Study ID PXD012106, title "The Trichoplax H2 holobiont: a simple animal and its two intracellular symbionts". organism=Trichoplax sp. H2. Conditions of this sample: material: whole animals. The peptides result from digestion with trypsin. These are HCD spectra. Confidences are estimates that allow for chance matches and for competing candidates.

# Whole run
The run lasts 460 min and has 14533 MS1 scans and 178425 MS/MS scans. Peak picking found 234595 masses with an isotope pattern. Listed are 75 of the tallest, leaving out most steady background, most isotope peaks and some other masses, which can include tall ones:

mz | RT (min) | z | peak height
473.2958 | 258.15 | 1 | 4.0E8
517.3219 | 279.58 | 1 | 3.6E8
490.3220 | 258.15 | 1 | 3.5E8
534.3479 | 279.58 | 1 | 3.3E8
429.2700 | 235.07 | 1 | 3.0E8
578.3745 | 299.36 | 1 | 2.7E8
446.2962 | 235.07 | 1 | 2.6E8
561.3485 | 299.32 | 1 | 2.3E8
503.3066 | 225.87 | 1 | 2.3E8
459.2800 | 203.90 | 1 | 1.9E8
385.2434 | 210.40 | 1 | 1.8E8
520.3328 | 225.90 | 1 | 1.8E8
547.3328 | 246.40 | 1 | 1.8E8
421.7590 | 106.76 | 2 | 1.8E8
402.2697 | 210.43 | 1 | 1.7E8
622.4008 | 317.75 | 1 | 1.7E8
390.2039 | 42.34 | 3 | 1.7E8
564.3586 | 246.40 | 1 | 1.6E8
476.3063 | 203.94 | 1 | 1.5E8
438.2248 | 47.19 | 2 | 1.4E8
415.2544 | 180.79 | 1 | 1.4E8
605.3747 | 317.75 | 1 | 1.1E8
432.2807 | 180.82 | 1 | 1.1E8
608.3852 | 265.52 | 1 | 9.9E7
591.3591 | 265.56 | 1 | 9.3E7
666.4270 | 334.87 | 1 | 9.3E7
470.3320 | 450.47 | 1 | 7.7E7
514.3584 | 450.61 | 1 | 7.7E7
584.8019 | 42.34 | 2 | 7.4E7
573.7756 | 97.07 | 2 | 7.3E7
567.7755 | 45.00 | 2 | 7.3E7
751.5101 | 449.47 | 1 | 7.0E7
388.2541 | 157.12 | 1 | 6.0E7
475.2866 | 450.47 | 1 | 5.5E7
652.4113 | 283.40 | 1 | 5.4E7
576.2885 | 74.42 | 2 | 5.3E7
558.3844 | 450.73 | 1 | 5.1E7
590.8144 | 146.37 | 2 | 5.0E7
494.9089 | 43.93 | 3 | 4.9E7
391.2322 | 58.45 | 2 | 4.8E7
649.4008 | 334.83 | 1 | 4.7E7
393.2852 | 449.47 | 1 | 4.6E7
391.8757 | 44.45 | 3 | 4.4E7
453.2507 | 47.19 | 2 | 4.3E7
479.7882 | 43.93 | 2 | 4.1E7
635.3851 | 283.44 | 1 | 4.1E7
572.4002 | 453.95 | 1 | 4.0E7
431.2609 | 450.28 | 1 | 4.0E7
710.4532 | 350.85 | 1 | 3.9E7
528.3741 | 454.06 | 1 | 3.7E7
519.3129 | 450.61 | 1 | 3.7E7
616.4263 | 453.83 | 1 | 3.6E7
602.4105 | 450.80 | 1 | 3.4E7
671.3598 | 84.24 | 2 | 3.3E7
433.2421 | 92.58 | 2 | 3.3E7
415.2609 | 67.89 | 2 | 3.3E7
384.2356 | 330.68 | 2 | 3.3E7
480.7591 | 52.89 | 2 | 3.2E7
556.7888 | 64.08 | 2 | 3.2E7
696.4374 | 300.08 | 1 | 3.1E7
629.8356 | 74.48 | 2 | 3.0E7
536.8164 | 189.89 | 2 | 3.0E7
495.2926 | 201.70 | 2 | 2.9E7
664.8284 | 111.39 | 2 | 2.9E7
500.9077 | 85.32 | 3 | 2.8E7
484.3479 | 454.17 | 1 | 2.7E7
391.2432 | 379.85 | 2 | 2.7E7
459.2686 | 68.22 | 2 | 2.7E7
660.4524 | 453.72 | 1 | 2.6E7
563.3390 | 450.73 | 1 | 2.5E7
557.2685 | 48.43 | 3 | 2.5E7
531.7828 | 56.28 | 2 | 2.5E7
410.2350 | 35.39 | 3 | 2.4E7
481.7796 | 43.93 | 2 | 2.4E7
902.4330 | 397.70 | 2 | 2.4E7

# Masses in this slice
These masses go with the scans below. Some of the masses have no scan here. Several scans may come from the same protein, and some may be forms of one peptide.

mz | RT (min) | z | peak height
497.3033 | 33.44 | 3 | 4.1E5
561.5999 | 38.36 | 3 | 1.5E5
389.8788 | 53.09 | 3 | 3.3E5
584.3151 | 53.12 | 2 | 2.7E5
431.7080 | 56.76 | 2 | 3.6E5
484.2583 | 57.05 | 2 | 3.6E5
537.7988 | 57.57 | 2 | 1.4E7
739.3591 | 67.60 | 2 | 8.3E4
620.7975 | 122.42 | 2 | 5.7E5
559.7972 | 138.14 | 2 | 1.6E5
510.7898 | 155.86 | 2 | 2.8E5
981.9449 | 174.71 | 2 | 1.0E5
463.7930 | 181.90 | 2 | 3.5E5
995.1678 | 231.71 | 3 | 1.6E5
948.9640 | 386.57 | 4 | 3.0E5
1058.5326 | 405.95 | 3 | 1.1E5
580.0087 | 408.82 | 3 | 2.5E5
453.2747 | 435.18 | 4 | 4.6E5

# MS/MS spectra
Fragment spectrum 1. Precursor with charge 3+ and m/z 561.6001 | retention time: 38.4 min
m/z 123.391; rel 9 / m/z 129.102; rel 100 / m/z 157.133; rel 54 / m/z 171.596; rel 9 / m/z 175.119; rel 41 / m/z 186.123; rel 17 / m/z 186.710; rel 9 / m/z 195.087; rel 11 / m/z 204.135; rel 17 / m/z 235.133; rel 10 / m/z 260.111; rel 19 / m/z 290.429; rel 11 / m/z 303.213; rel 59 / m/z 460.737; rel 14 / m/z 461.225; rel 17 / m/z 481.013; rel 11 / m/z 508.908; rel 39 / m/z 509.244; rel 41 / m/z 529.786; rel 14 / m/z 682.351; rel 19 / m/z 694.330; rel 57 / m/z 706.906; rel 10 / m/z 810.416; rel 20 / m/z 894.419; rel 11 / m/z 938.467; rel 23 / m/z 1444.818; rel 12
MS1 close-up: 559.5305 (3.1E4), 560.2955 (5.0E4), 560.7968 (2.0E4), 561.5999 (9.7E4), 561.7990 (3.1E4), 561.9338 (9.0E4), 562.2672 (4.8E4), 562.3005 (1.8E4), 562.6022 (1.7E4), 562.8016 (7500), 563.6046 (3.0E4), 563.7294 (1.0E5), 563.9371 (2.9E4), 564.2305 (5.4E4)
Top candidate: no reliable match

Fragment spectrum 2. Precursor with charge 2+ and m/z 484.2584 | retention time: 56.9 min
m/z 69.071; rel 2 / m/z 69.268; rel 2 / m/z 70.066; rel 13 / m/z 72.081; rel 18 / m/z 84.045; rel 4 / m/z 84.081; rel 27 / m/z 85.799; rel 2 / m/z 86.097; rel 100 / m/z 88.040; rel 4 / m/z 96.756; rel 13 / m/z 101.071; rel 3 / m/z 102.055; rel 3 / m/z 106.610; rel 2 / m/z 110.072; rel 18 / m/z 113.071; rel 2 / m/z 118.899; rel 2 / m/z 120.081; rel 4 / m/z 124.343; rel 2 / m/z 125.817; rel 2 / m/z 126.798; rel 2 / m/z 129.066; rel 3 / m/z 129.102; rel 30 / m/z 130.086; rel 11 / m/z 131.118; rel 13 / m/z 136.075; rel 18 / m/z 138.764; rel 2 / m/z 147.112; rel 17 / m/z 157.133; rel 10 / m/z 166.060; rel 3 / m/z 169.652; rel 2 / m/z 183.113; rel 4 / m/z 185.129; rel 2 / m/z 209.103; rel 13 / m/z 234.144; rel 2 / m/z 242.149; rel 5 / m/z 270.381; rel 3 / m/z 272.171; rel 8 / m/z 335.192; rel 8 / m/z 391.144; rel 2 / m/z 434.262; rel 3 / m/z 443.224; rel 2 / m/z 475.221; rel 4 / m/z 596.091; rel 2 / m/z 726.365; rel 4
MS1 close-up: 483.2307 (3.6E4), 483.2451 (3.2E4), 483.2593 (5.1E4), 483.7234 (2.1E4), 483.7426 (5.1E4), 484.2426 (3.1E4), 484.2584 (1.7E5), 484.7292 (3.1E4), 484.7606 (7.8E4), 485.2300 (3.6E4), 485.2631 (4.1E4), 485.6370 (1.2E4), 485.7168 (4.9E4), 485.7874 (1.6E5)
Top candidate: IQEYVTSK
Assignment confidence: 0.98
From: Uncharacterized protein (TRIADDRAFT_58361, B3S1W3, Trichoplax adhaerens)
Ions assigned:
147.11	y1
234.14	y2
335.19	y3
434.26	y4
726.37	y6
242.15	b2
129.10	y1-H2O
130.09	y1-NH3
72.08	imm. V
84.05	imm. E-H2O
84.08	imm. K-NH3
86.10	imm. L/I
101.07	imm. Q
102.06	imm. E
136.08	imm. Y

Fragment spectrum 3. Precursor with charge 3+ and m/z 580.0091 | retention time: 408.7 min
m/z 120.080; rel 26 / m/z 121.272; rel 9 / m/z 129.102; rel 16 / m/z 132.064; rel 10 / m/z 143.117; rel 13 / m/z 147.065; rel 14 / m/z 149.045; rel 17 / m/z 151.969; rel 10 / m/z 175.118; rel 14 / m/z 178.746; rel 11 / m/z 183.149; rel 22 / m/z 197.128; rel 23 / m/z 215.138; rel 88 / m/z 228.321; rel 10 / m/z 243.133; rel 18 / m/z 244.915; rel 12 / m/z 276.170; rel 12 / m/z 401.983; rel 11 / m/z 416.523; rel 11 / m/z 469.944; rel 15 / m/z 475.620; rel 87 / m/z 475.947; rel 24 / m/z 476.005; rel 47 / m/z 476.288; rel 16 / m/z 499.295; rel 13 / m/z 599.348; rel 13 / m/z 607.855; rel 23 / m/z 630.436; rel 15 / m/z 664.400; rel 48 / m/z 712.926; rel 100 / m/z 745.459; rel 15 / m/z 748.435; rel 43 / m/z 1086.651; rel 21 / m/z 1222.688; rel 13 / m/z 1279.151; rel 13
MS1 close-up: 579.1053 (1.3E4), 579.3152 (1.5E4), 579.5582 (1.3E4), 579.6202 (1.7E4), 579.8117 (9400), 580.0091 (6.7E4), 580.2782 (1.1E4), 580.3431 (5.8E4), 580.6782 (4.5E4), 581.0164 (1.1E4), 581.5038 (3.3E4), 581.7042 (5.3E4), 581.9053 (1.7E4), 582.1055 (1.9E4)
Top candidate: ELAPLQDLIDKLITR
Assignment confidence: 0.99
From: MOB kinase activator 1A (TRIADDRAFT_59290, B3S5D7, Trichoplax adhaerens)
Ions assigned:
175.12	y1
276.17	y2
630.44	y5
745.46	y6
1086.65	y9
607.86	y10++
664.40	y11++
712.93	y12++
475.62	y12+++
748.44	y13++
243.13	b2
599.35	y10-NH3++
215.14	a2

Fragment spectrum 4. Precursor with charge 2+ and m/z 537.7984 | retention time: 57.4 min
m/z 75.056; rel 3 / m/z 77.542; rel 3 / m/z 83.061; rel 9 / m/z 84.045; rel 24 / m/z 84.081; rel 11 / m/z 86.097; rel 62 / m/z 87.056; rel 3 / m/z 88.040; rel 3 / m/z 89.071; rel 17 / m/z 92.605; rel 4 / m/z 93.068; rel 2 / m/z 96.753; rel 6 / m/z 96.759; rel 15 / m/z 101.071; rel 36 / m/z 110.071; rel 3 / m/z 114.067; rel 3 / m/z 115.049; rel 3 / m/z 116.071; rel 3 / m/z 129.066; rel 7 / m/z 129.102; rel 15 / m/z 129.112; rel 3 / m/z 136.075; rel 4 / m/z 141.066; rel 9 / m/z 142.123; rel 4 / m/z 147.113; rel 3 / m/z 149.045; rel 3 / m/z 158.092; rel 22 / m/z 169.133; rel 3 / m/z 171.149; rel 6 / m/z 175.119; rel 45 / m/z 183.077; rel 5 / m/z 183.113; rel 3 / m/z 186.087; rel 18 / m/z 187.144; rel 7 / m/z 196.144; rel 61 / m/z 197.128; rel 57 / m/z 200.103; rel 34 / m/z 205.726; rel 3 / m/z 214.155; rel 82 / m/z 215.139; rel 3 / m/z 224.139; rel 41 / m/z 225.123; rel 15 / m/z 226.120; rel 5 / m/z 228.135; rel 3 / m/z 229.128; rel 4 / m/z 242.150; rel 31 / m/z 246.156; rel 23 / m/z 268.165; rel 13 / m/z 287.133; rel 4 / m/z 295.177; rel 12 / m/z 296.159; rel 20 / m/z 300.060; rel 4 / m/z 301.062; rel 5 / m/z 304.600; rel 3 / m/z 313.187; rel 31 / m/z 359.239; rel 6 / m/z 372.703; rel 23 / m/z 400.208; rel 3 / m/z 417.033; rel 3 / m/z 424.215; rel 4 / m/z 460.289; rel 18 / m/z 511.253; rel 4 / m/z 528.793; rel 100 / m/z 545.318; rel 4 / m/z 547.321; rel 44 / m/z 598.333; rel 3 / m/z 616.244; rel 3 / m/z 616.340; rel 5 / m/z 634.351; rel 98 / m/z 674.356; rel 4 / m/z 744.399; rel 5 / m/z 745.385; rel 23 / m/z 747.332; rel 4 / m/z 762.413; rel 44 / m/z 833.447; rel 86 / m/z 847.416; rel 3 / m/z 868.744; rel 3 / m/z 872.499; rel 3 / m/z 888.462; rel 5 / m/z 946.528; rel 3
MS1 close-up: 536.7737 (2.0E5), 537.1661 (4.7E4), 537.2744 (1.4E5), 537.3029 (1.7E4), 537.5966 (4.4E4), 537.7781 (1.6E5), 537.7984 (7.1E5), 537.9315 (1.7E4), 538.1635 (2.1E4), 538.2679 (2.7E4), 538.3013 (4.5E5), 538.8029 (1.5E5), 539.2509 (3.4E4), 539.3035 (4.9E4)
Top candidate: no confident match

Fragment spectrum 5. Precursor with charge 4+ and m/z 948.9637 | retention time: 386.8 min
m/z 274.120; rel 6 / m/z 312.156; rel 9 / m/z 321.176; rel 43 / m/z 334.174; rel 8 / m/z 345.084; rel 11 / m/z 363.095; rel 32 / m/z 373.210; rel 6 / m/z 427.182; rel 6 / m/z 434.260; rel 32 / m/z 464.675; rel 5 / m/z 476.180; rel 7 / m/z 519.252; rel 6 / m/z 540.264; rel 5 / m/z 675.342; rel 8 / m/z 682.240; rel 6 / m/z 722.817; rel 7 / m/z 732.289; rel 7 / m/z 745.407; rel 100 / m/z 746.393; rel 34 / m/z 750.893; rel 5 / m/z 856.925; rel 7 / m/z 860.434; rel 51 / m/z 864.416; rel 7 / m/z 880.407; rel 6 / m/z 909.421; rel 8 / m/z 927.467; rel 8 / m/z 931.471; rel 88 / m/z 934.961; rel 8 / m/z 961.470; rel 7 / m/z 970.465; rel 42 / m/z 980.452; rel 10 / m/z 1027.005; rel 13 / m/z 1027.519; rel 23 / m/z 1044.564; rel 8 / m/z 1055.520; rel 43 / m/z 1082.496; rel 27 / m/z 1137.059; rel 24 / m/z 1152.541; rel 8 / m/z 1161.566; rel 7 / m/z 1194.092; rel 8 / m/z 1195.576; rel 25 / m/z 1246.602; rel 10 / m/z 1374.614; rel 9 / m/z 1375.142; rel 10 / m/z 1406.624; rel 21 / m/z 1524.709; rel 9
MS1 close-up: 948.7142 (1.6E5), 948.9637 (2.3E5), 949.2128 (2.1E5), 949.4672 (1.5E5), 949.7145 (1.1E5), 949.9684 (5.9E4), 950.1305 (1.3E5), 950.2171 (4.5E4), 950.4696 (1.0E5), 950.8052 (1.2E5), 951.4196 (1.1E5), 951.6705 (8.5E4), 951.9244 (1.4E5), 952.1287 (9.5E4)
Top candidate: unassigned

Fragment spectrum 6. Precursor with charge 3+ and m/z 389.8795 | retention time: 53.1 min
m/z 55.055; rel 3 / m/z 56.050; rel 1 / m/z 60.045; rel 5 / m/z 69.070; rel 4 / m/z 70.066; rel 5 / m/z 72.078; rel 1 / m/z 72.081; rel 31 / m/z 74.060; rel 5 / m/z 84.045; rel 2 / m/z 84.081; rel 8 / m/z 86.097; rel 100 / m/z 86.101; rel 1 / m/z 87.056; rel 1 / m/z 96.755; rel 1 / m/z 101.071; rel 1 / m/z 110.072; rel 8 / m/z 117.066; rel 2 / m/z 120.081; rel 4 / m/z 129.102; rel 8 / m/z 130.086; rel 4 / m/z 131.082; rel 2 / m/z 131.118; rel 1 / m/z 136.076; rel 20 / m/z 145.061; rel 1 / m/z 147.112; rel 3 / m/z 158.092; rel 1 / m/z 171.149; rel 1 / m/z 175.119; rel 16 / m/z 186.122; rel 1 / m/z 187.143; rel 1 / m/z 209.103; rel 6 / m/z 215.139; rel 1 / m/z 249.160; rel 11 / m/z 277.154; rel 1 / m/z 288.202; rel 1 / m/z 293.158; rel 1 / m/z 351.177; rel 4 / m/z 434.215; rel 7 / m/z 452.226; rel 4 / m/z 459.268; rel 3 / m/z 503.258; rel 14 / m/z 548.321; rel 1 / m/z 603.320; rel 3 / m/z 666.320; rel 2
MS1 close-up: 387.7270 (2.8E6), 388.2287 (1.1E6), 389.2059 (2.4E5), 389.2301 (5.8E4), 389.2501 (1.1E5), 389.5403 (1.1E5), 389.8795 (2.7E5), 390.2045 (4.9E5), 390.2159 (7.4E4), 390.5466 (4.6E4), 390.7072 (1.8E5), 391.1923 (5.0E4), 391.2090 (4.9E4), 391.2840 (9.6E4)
Top candidate: HAAATLGSGNLR
Assignment confidence: 0.99
From: MOB kinase activator 1A (TRIADDRAFT_59290, B3S5D7, Trichoplax adhaerens)
Ions assigned:
175.12	y1
288.20	y2
459.27	y4
603.32	y6
209.10	b2
351.18	b4
452.23	b5
158.09	y1-NH3
293.16	y6-H2O++
434.22	b5-H2O
117.07	GS-CO internal
145.06	GS internal
187.14	TL-CO internal
215.14	TL internal
60.05	imm. S
74.06	imm. T
86.10	imm. L/I
87.06	imm. N
110.07	imm. H

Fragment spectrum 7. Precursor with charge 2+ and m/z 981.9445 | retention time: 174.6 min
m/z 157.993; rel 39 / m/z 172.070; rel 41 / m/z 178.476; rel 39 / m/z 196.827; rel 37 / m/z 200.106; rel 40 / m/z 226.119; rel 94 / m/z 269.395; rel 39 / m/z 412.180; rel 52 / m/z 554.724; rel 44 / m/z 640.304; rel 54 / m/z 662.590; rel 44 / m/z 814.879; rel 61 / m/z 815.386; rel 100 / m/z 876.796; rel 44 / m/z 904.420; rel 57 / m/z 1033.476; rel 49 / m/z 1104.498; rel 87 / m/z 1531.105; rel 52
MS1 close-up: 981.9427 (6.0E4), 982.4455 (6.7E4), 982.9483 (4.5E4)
Top candidate: GNYPQGEIAEYTGSASYR
Assignment confidence: 0.90
From: Methionine aminopeptidase 2 (TRIADDRAFT_61709, B3SBR5, Trichoplax adhaerens)
Ions assigned:
640.30	y6
904.42	y8
1033.48	y9
1104.50	y10
814.88	y15++
172.07	b2
412.18	PQGE internal
815.39	y15++ isotope

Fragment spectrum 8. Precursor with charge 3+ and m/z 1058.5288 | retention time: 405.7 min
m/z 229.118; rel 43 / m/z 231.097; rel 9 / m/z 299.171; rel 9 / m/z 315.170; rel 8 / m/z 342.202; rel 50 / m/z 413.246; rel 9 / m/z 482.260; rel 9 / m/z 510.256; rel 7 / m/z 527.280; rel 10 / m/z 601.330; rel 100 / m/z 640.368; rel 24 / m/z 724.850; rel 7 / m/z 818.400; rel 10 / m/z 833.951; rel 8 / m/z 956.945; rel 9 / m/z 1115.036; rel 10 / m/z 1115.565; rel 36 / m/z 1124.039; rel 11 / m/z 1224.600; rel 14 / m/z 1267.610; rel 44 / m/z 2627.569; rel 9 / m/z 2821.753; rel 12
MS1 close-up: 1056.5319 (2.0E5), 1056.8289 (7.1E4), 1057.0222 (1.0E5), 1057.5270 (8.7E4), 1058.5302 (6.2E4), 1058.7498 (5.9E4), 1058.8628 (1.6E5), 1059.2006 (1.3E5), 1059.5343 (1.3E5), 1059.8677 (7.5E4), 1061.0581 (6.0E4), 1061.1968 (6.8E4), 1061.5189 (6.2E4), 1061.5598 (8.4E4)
Top candidate: DLLANISTVEPEWYESLMRPLDPTQQK
Assignment confidence: 0.90
From: Importin N-terminal domain-containing protein (TRIADDRAFT_18952, B3RLJ6, Trichoplax adhaerens)
Ions assigned:
601.33	y5
1124.04	y18++
1267.61	y21++
229.12	b2
342.20	b3
527.28	b5
640.37	b6
1115.04	y18-H2O++
510.26	b5-NH3
299.17	LAN internal

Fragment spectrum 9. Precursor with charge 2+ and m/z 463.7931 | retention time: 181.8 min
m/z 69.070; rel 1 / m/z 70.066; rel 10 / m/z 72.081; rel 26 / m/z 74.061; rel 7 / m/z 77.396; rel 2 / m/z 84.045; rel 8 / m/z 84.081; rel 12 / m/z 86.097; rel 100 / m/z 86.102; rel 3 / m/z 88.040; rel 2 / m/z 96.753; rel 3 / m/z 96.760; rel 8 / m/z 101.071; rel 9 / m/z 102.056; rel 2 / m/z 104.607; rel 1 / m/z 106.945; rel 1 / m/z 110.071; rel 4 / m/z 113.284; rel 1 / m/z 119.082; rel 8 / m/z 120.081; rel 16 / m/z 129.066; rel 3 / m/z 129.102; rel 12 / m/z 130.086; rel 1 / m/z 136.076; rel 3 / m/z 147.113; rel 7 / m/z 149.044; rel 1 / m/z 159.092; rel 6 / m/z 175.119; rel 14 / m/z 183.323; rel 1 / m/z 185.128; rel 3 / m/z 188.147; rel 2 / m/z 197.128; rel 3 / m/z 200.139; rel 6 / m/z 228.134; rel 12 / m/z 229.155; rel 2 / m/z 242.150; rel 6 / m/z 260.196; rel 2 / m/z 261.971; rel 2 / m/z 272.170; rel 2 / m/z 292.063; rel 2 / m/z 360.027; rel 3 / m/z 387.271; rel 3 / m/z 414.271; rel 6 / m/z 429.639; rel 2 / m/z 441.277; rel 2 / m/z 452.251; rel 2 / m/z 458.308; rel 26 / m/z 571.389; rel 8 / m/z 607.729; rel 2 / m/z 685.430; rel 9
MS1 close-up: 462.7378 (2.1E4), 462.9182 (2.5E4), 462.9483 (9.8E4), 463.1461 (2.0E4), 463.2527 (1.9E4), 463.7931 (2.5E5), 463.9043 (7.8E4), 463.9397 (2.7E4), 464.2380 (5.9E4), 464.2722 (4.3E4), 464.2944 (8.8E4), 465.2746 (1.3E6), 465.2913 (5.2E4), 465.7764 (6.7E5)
Top candidate: GALNIALVR
Assignment confidence: 0.99
From: Importin N-terminal domain-containing protein (TRIADDRAFT_18952, B3RLJ6, Trichoplax adhaerens)
Ions assigned:
175.12	y1
387.27	y3
458.31	y4
571.39	y5
685.43	y6
129.07	b2
242.15	b3
441.28	y4-NH3
452.25	b5-NH3
101.07	a2
185.13	AL internal
200.14	LN-CO internal
228.13	LN internal
72.08	imm. V
86.10	imm. L/I

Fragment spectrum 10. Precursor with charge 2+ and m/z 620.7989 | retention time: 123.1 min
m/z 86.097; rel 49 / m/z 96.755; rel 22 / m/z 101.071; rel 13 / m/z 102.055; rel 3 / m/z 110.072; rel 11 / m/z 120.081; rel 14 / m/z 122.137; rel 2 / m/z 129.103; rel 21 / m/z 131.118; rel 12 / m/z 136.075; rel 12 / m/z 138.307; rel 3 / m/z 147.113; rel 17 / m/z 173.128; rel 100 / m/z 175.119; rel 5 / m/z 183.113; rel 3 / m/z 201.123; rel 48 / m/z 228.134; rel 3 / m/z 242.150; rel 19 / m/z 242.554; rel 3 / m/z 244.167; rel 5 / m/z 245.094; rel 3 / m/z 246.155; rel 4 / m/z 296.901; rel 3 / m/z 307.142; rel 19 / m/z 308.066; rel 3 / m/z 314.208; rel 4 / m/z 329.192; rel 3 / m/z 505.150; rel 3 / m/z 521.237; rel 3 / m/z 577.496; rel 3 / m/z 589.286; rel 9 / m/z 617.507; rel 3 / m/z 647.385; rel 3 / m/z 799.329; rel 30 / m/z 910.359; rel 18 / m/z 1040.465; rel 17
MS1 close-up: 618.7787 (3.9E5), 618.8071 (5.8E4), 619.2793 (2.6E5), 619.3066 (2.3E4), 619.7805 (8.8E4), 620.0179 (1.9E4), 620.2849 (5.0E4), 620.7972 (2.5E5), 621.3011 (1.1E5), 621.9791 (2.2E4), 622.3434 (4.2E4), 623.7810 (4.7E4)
Top candidate: TVLQYDDVC[Carbamidomethyl]K
Assignment confidence: 0.99
From: Methionine aminopeptidase 2 (TRIADDRAFT_61709, B3SBR5, Trichoplax adhaerens)
Ions assigned:
147.11	y1
307.14	y2
521.24	y4
799.33	y6
1040.47	y8
201.12	b2
314.21	b3
129.10	y1-H2O
910.36	y7-NH3
183.11	b2-H2O
173.13	a2
242.15	LQ internal
86.10	imm. L/I
101.07	imm. Q
136.08	imm. Y

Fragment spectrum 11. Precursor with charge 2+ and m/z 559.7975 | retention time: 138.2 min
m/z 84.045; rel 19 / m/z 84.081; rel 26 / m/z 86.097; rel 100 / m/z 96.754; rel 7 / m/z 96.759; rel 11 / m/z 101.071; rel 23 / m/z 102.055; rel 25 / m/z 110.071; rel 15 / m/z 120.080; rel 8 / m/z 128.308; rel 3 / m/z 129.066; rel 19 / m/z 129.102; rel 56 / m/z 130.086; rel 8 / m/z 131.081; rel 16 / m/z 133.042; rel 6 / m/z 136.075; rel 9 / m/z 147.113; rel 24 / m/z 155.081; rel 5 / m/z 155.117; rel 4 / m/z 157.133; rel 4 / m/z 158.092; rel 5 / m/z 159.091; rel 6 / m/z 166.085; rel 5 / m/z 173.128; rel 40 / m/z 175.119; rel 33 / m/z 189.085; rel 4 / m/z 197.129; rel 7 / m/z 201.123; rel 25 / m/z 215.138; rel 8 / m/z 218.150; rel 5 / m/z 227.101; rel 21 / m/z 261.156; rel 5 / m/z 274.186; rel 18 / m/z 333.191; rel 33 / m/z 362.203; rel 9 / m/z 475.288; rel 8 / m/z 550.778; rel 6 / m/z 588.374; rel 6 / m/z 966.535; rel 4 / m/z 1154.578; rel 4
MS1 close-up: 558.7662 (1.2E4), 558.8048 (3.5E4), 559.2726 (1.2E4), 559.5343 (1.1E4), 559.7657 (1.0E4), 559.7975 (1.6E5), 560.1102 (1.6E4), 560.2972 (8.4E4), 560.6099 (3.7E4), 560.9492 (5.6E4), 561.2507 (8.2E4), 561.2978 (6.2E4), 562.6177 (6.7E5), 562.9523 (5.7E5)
Top candidate: GAEC[Carbamidomethyl]LLLTNK
Assignment confidence: 0.95
From: Uncharacterized protein (TRIADDRAFT_59981, B3S6Z4, Trichoplax adhaerens)
Ions assigned:
147.11	y1
261.16	y2
362.20	y3
475.29	y4
588.37	y5
129.07	b2
129.10	y1-H2O
130.09	y1-NH3
101.07	a2
84.05	imm. E-H2O
84.08	imm. K-NH3
86.10	imm. L/I
102.06	imm. E
133.04	imm. C(cam)

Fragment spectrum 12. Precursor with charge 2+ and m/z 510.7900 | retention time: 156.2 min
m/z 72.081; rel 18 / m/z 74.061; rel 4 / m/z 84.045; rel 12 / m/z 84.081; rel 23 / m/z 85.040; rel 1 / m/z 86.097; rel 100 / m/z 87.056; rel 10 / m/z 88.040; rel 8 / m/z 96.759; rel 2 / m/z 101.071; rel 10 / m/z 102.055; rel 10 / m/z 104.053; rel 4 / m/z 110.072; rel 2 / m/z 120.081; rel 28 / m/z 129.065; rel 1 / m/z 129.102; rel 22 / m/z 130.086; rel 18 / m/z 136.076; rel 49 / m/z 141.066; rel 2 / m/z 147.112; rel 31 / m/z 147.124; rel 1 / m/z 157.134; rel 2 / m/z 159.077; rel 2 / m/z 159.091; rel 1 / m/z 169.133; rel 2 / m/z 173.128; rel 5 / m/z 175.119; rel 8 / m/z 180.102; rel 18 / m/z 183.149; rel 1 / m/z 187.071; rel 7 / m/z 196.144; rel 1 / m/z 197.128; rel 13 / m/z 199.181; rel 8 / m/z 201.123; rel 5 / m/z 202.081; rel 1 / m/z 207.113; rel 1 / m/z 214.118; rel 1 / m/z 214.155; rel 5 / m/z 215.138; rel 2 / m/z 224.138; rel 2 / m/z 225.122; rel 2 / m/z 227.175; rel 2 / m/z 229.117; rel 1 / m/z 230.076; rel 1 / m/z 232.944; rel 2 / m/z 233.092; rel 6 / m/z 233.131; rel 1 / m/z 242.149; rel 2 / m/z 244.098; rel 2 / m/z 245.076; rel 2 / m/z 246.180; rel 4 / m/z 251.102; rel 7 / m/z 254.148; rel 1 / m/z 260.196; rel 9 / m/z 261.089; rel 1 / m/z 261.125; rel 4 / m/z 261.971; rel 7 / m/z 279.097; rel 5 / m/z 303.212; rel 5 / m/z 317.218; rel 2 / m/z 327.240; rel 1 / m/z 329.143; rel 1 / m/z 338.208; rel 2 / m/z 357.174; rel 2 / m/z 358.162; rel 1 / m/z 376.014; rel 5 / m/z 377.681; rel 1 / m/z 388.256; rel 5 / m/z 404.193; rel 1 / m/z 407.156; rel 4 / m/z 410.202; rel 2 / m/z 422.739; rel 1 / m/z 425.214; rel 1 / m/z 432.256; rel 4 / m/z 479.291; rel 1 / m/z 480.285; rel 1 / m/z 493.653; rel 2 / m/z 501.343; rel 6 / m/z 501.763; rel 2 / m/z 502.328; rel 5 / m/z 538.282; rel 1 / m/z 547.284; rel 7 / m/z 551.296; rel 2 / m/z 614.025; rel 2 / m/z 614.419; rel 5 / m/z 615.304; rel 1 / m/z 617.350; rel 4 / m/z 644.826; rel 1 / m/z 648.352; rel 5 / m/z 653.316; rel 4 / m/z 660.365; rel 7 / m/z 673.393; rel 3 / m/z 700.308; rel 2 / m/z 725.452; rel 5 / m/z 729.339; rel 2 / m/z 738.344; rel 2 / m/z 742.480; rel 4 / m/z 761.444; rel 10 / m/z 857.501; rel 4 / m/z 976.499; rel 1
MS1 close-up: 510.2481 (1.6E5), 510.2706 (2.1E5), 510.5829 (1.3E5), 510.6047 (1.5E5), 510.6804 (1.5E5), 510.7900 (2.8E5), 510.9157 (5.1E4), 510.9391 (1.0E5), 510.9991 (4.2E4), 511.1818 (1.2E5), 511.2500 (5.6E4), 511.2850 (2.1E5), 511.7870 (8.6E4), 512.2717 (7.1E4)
Top candidate: YDQLLAAVK
Assignment confidence: 0.99
From: Methionine aminopeptidase 2 (TRIADDRAFT_61709, B3SBR5, Trichoplax adhaerens)
Ions assigned:
147.11	y1
246.18	y2
317.22	y3
388.26	y4
501.34	y5
614.42	y6
742.48	y7
857.50	y8
279.10	b2
407.16	b3
129.10	y1-H2O
130.09	y1-NH3
725.45	y7-NH3
261.09	b2-H2O
251.10	a2
199.18	LL-CO internal
214.16	QL-CO internal
227.18	LL internal
242.15	QL internal
357.17	DQL internal
72.08	imm. V
84.05	imm. Q-NH3
84.08	imm. K-NH3
86.10	imm. L/I
88.04	imm. D
101.07	imm. Q
136.08	imm. Y

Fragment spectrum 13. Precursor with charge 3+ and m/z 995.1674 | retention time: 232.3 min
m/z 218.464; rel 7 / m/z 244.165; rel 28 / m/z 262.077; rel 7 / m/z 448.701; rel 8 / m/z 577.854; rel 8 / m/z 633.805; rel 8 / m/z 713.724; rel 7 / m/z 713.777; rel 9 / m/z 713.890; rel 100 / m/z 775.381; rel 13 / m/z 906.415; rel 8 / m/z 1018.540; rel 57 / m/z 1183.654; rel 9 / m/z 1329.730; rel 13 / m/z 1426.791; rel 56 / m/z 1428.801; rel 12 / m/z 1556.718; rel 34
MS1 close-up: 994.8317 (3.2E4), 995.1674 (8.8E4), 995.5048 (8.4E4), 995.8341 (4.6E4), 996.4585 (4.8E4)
Top candidate: TAASDQDKPAVQQTDPPTIPIC[Carbamidomethyl]QLYPK with an M+1 precursor
Assignment confidence: 0.60
From: Methionine aminopeptidase 2 (TRIADDRAFT_61709, B3SBR5, Trichoplax adhaerens), if the peptide is right
Ions assigned:
244.17	y2
1018.54	y8
1329.73	y11
1426.79	y12
713.89	y12++
1556.72	b15
448.70	b9-H2O++
775.38	PIC[Carbamidomethyl]QLY internal

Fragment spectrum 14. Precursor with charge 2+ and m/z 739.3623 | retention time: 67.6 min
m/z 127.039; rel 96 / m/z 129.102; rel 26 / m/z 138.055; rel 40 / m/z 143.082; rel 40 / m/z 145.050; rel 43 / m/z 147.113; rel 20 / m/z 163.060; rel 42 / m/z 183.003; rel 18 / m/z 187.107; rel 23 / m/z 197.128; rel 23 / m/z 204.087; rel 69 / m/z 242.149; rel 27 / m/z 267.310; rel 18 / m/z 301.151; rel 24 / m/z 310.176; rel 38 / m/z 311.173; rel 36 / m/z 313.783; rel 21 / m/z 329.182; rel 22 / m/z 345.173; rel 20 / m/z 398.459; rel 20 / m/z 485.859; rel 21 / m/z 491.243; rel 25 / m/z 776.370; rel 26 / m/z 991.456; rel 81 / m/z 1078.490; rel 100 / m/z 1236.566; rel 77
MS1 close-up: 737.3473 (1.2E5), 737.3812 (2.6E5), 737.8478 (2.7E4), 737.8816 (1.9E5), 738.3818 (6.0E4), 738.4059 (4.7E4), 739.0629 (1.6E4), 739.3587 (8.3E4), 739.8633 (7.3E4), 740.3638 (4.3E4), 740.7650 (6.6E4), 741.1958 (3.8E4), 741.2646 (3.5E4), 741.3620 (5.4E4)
Top candidate: AAVSASGGTGLDENTK
Assignment confidence: 0.99
From: Ubiquitinyl hydrolase 1 (TRIADDRAFT_27581, B3S0Y5, Trichoplax adhaerens)
Ions assigned:
147.11	y1
491.24	y4
776.37	y7
991.46	y10
1078.49	y11
1236.57	y13
143.08	b2
242.15	b3
329.18	b4
129.10	y1-H2O
345.17	y3-NH3
311.17	b4-H2O
187.11	VS internal

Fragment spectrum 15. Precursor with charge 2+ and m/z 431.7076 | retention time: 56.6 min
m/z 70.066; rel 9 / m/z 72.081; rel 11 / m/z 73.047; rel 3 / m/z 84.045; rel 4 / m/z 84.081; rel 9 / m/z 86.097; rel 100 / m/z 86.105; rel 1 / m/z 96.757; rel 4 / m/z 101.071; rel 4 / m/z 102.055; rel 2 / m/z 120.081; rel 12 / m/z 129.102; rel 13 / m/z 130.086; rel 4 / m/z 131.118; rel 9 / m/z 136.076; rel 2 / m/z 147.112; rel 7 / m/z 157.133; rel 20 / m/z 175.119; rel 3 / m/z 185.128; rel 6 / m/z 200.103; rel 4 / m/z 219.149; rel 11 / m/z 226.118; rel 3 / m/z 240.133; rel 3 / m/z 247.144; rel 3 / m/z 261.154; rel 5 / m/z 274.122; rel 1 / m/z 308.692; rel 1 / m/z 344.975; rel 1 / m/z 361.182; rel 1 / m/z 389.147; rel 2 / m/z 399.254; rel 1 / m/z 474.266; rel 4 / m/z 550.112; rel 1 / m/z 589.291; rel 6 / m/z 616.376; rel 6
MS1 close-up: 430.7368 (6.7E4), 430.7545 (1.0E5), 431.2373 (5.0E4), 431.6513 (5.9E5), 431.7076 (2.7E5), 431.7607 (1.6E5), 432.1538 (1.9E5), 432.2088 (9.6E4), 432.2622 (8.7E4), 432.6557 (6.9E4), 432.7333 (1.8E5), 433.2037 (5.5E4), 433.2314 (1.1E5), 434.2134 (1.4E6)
Top candidate: LC[Carbamidomethyl]DIGER
Assignment confidence: 0.90
From: Methionine aminopeptidase 2 (TRIADDRAFT_61709, B3SBR5, Trichoplax adhaerens)
Ions assigned:
175.12	y1
361.18	y3
474.27	y4
589.29	y5
274.12	b2
389.15	b3
84.05	imm. E-H2O
86.10	imm. L/I
102.06	imm. E

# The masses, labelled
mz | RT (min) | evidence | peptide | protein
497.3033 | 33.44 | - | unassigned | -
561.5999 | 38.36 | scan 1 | unassigned | -
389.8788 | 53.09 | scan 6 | HAAATLGSGNLR | MOB kinase activator 1A (B3S5D7)
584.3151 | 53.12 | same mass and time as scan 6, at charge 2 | HAAATLGSGNLR | MOB kinase activator 1A (B3S5D7)
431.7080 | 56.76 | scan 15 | LC[Carbamidomethyl]DIGER | Methionine aminopeptidase 2 (B3SBR5)
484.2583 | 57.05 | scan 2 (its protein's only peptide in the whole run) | IQEYVTSK | Uncharacterized protein (B3S1W3) (rests on one peptide)
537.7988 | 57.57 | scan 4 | unassigned | -
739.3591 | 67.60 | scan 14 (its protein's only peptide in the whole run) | AAVSASGGTGLDENTK | Ubiquitinyl hydrolase 1 (B3S0Y5) (rests on one peptide)
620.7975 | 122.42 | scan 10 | TVLQYDDVC[Carbamidomethyl]K | Methionine aminopeptidase 2 (B3SBR5)
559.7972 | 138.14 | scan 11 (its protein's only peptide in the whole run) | GAEC[Carbamidomethyl]LLLTNK | Uncharacterized protein (B3S6Z4) (rests on one peptide)
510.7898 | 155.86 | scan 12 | YDQLLAAVK | Methionine aminopeptidase 2 (B3SBR5)
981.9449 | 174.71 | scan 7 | GNYPQGEIAEYTGSASYR | Methionine aminopeptidase 2 (B3SBR5)
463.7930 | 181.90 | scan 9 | GALNIALVR | Importin N-terminal domain-containing protein (B3RLJ6)
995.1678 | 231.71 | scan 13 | TAASDQDKPAVQQTDPPTIPIC[Carbamidomethyl]QLYPK with an M+1 precursor (uncertain) | Methionine aminopeptidase 2 (B3SBR5), if the peptide is right
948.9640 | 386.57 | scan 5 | unassigned | -
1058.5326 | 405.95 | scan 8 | DLLANISTVEPEWYESLMRPLDPTQQK | Importin N-terminal domain-containing protein (B3RLJ6)
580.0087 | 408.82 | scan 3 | ELAPLQDLIDKLITR | MOB kinase activator 1A (B3S5D7)
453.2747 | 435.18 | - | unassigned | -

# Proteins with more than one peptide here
- Scans 3 and 6: 2 peptides of MOB kinase activator 1A (TRIADDRAFT_59290, B3S5D7, Trichoplax adhaerens). These scans cover residues 63-74 and 232-246 of its 252 residues.
- Scans 7, 10, 12 and 15: 4 peptides of Methionine aminopeptidase 2 (TRIADDRAFT_61709, B3SBR5, Trichoplax adhaerens). These scans cover residues 138-155, 246-255, 279-287 and 303-309 of its 484 residues. Scan 13 may belong here too.
- Scans 8 and 9: 2 peptides of Importin N-terminal domain-containing protein (TRIADDRAFT_18952, B3RLJ6, Trichoplax adhaerens). These scans cover residues 165-173 and 960-986 of its 1027 residues.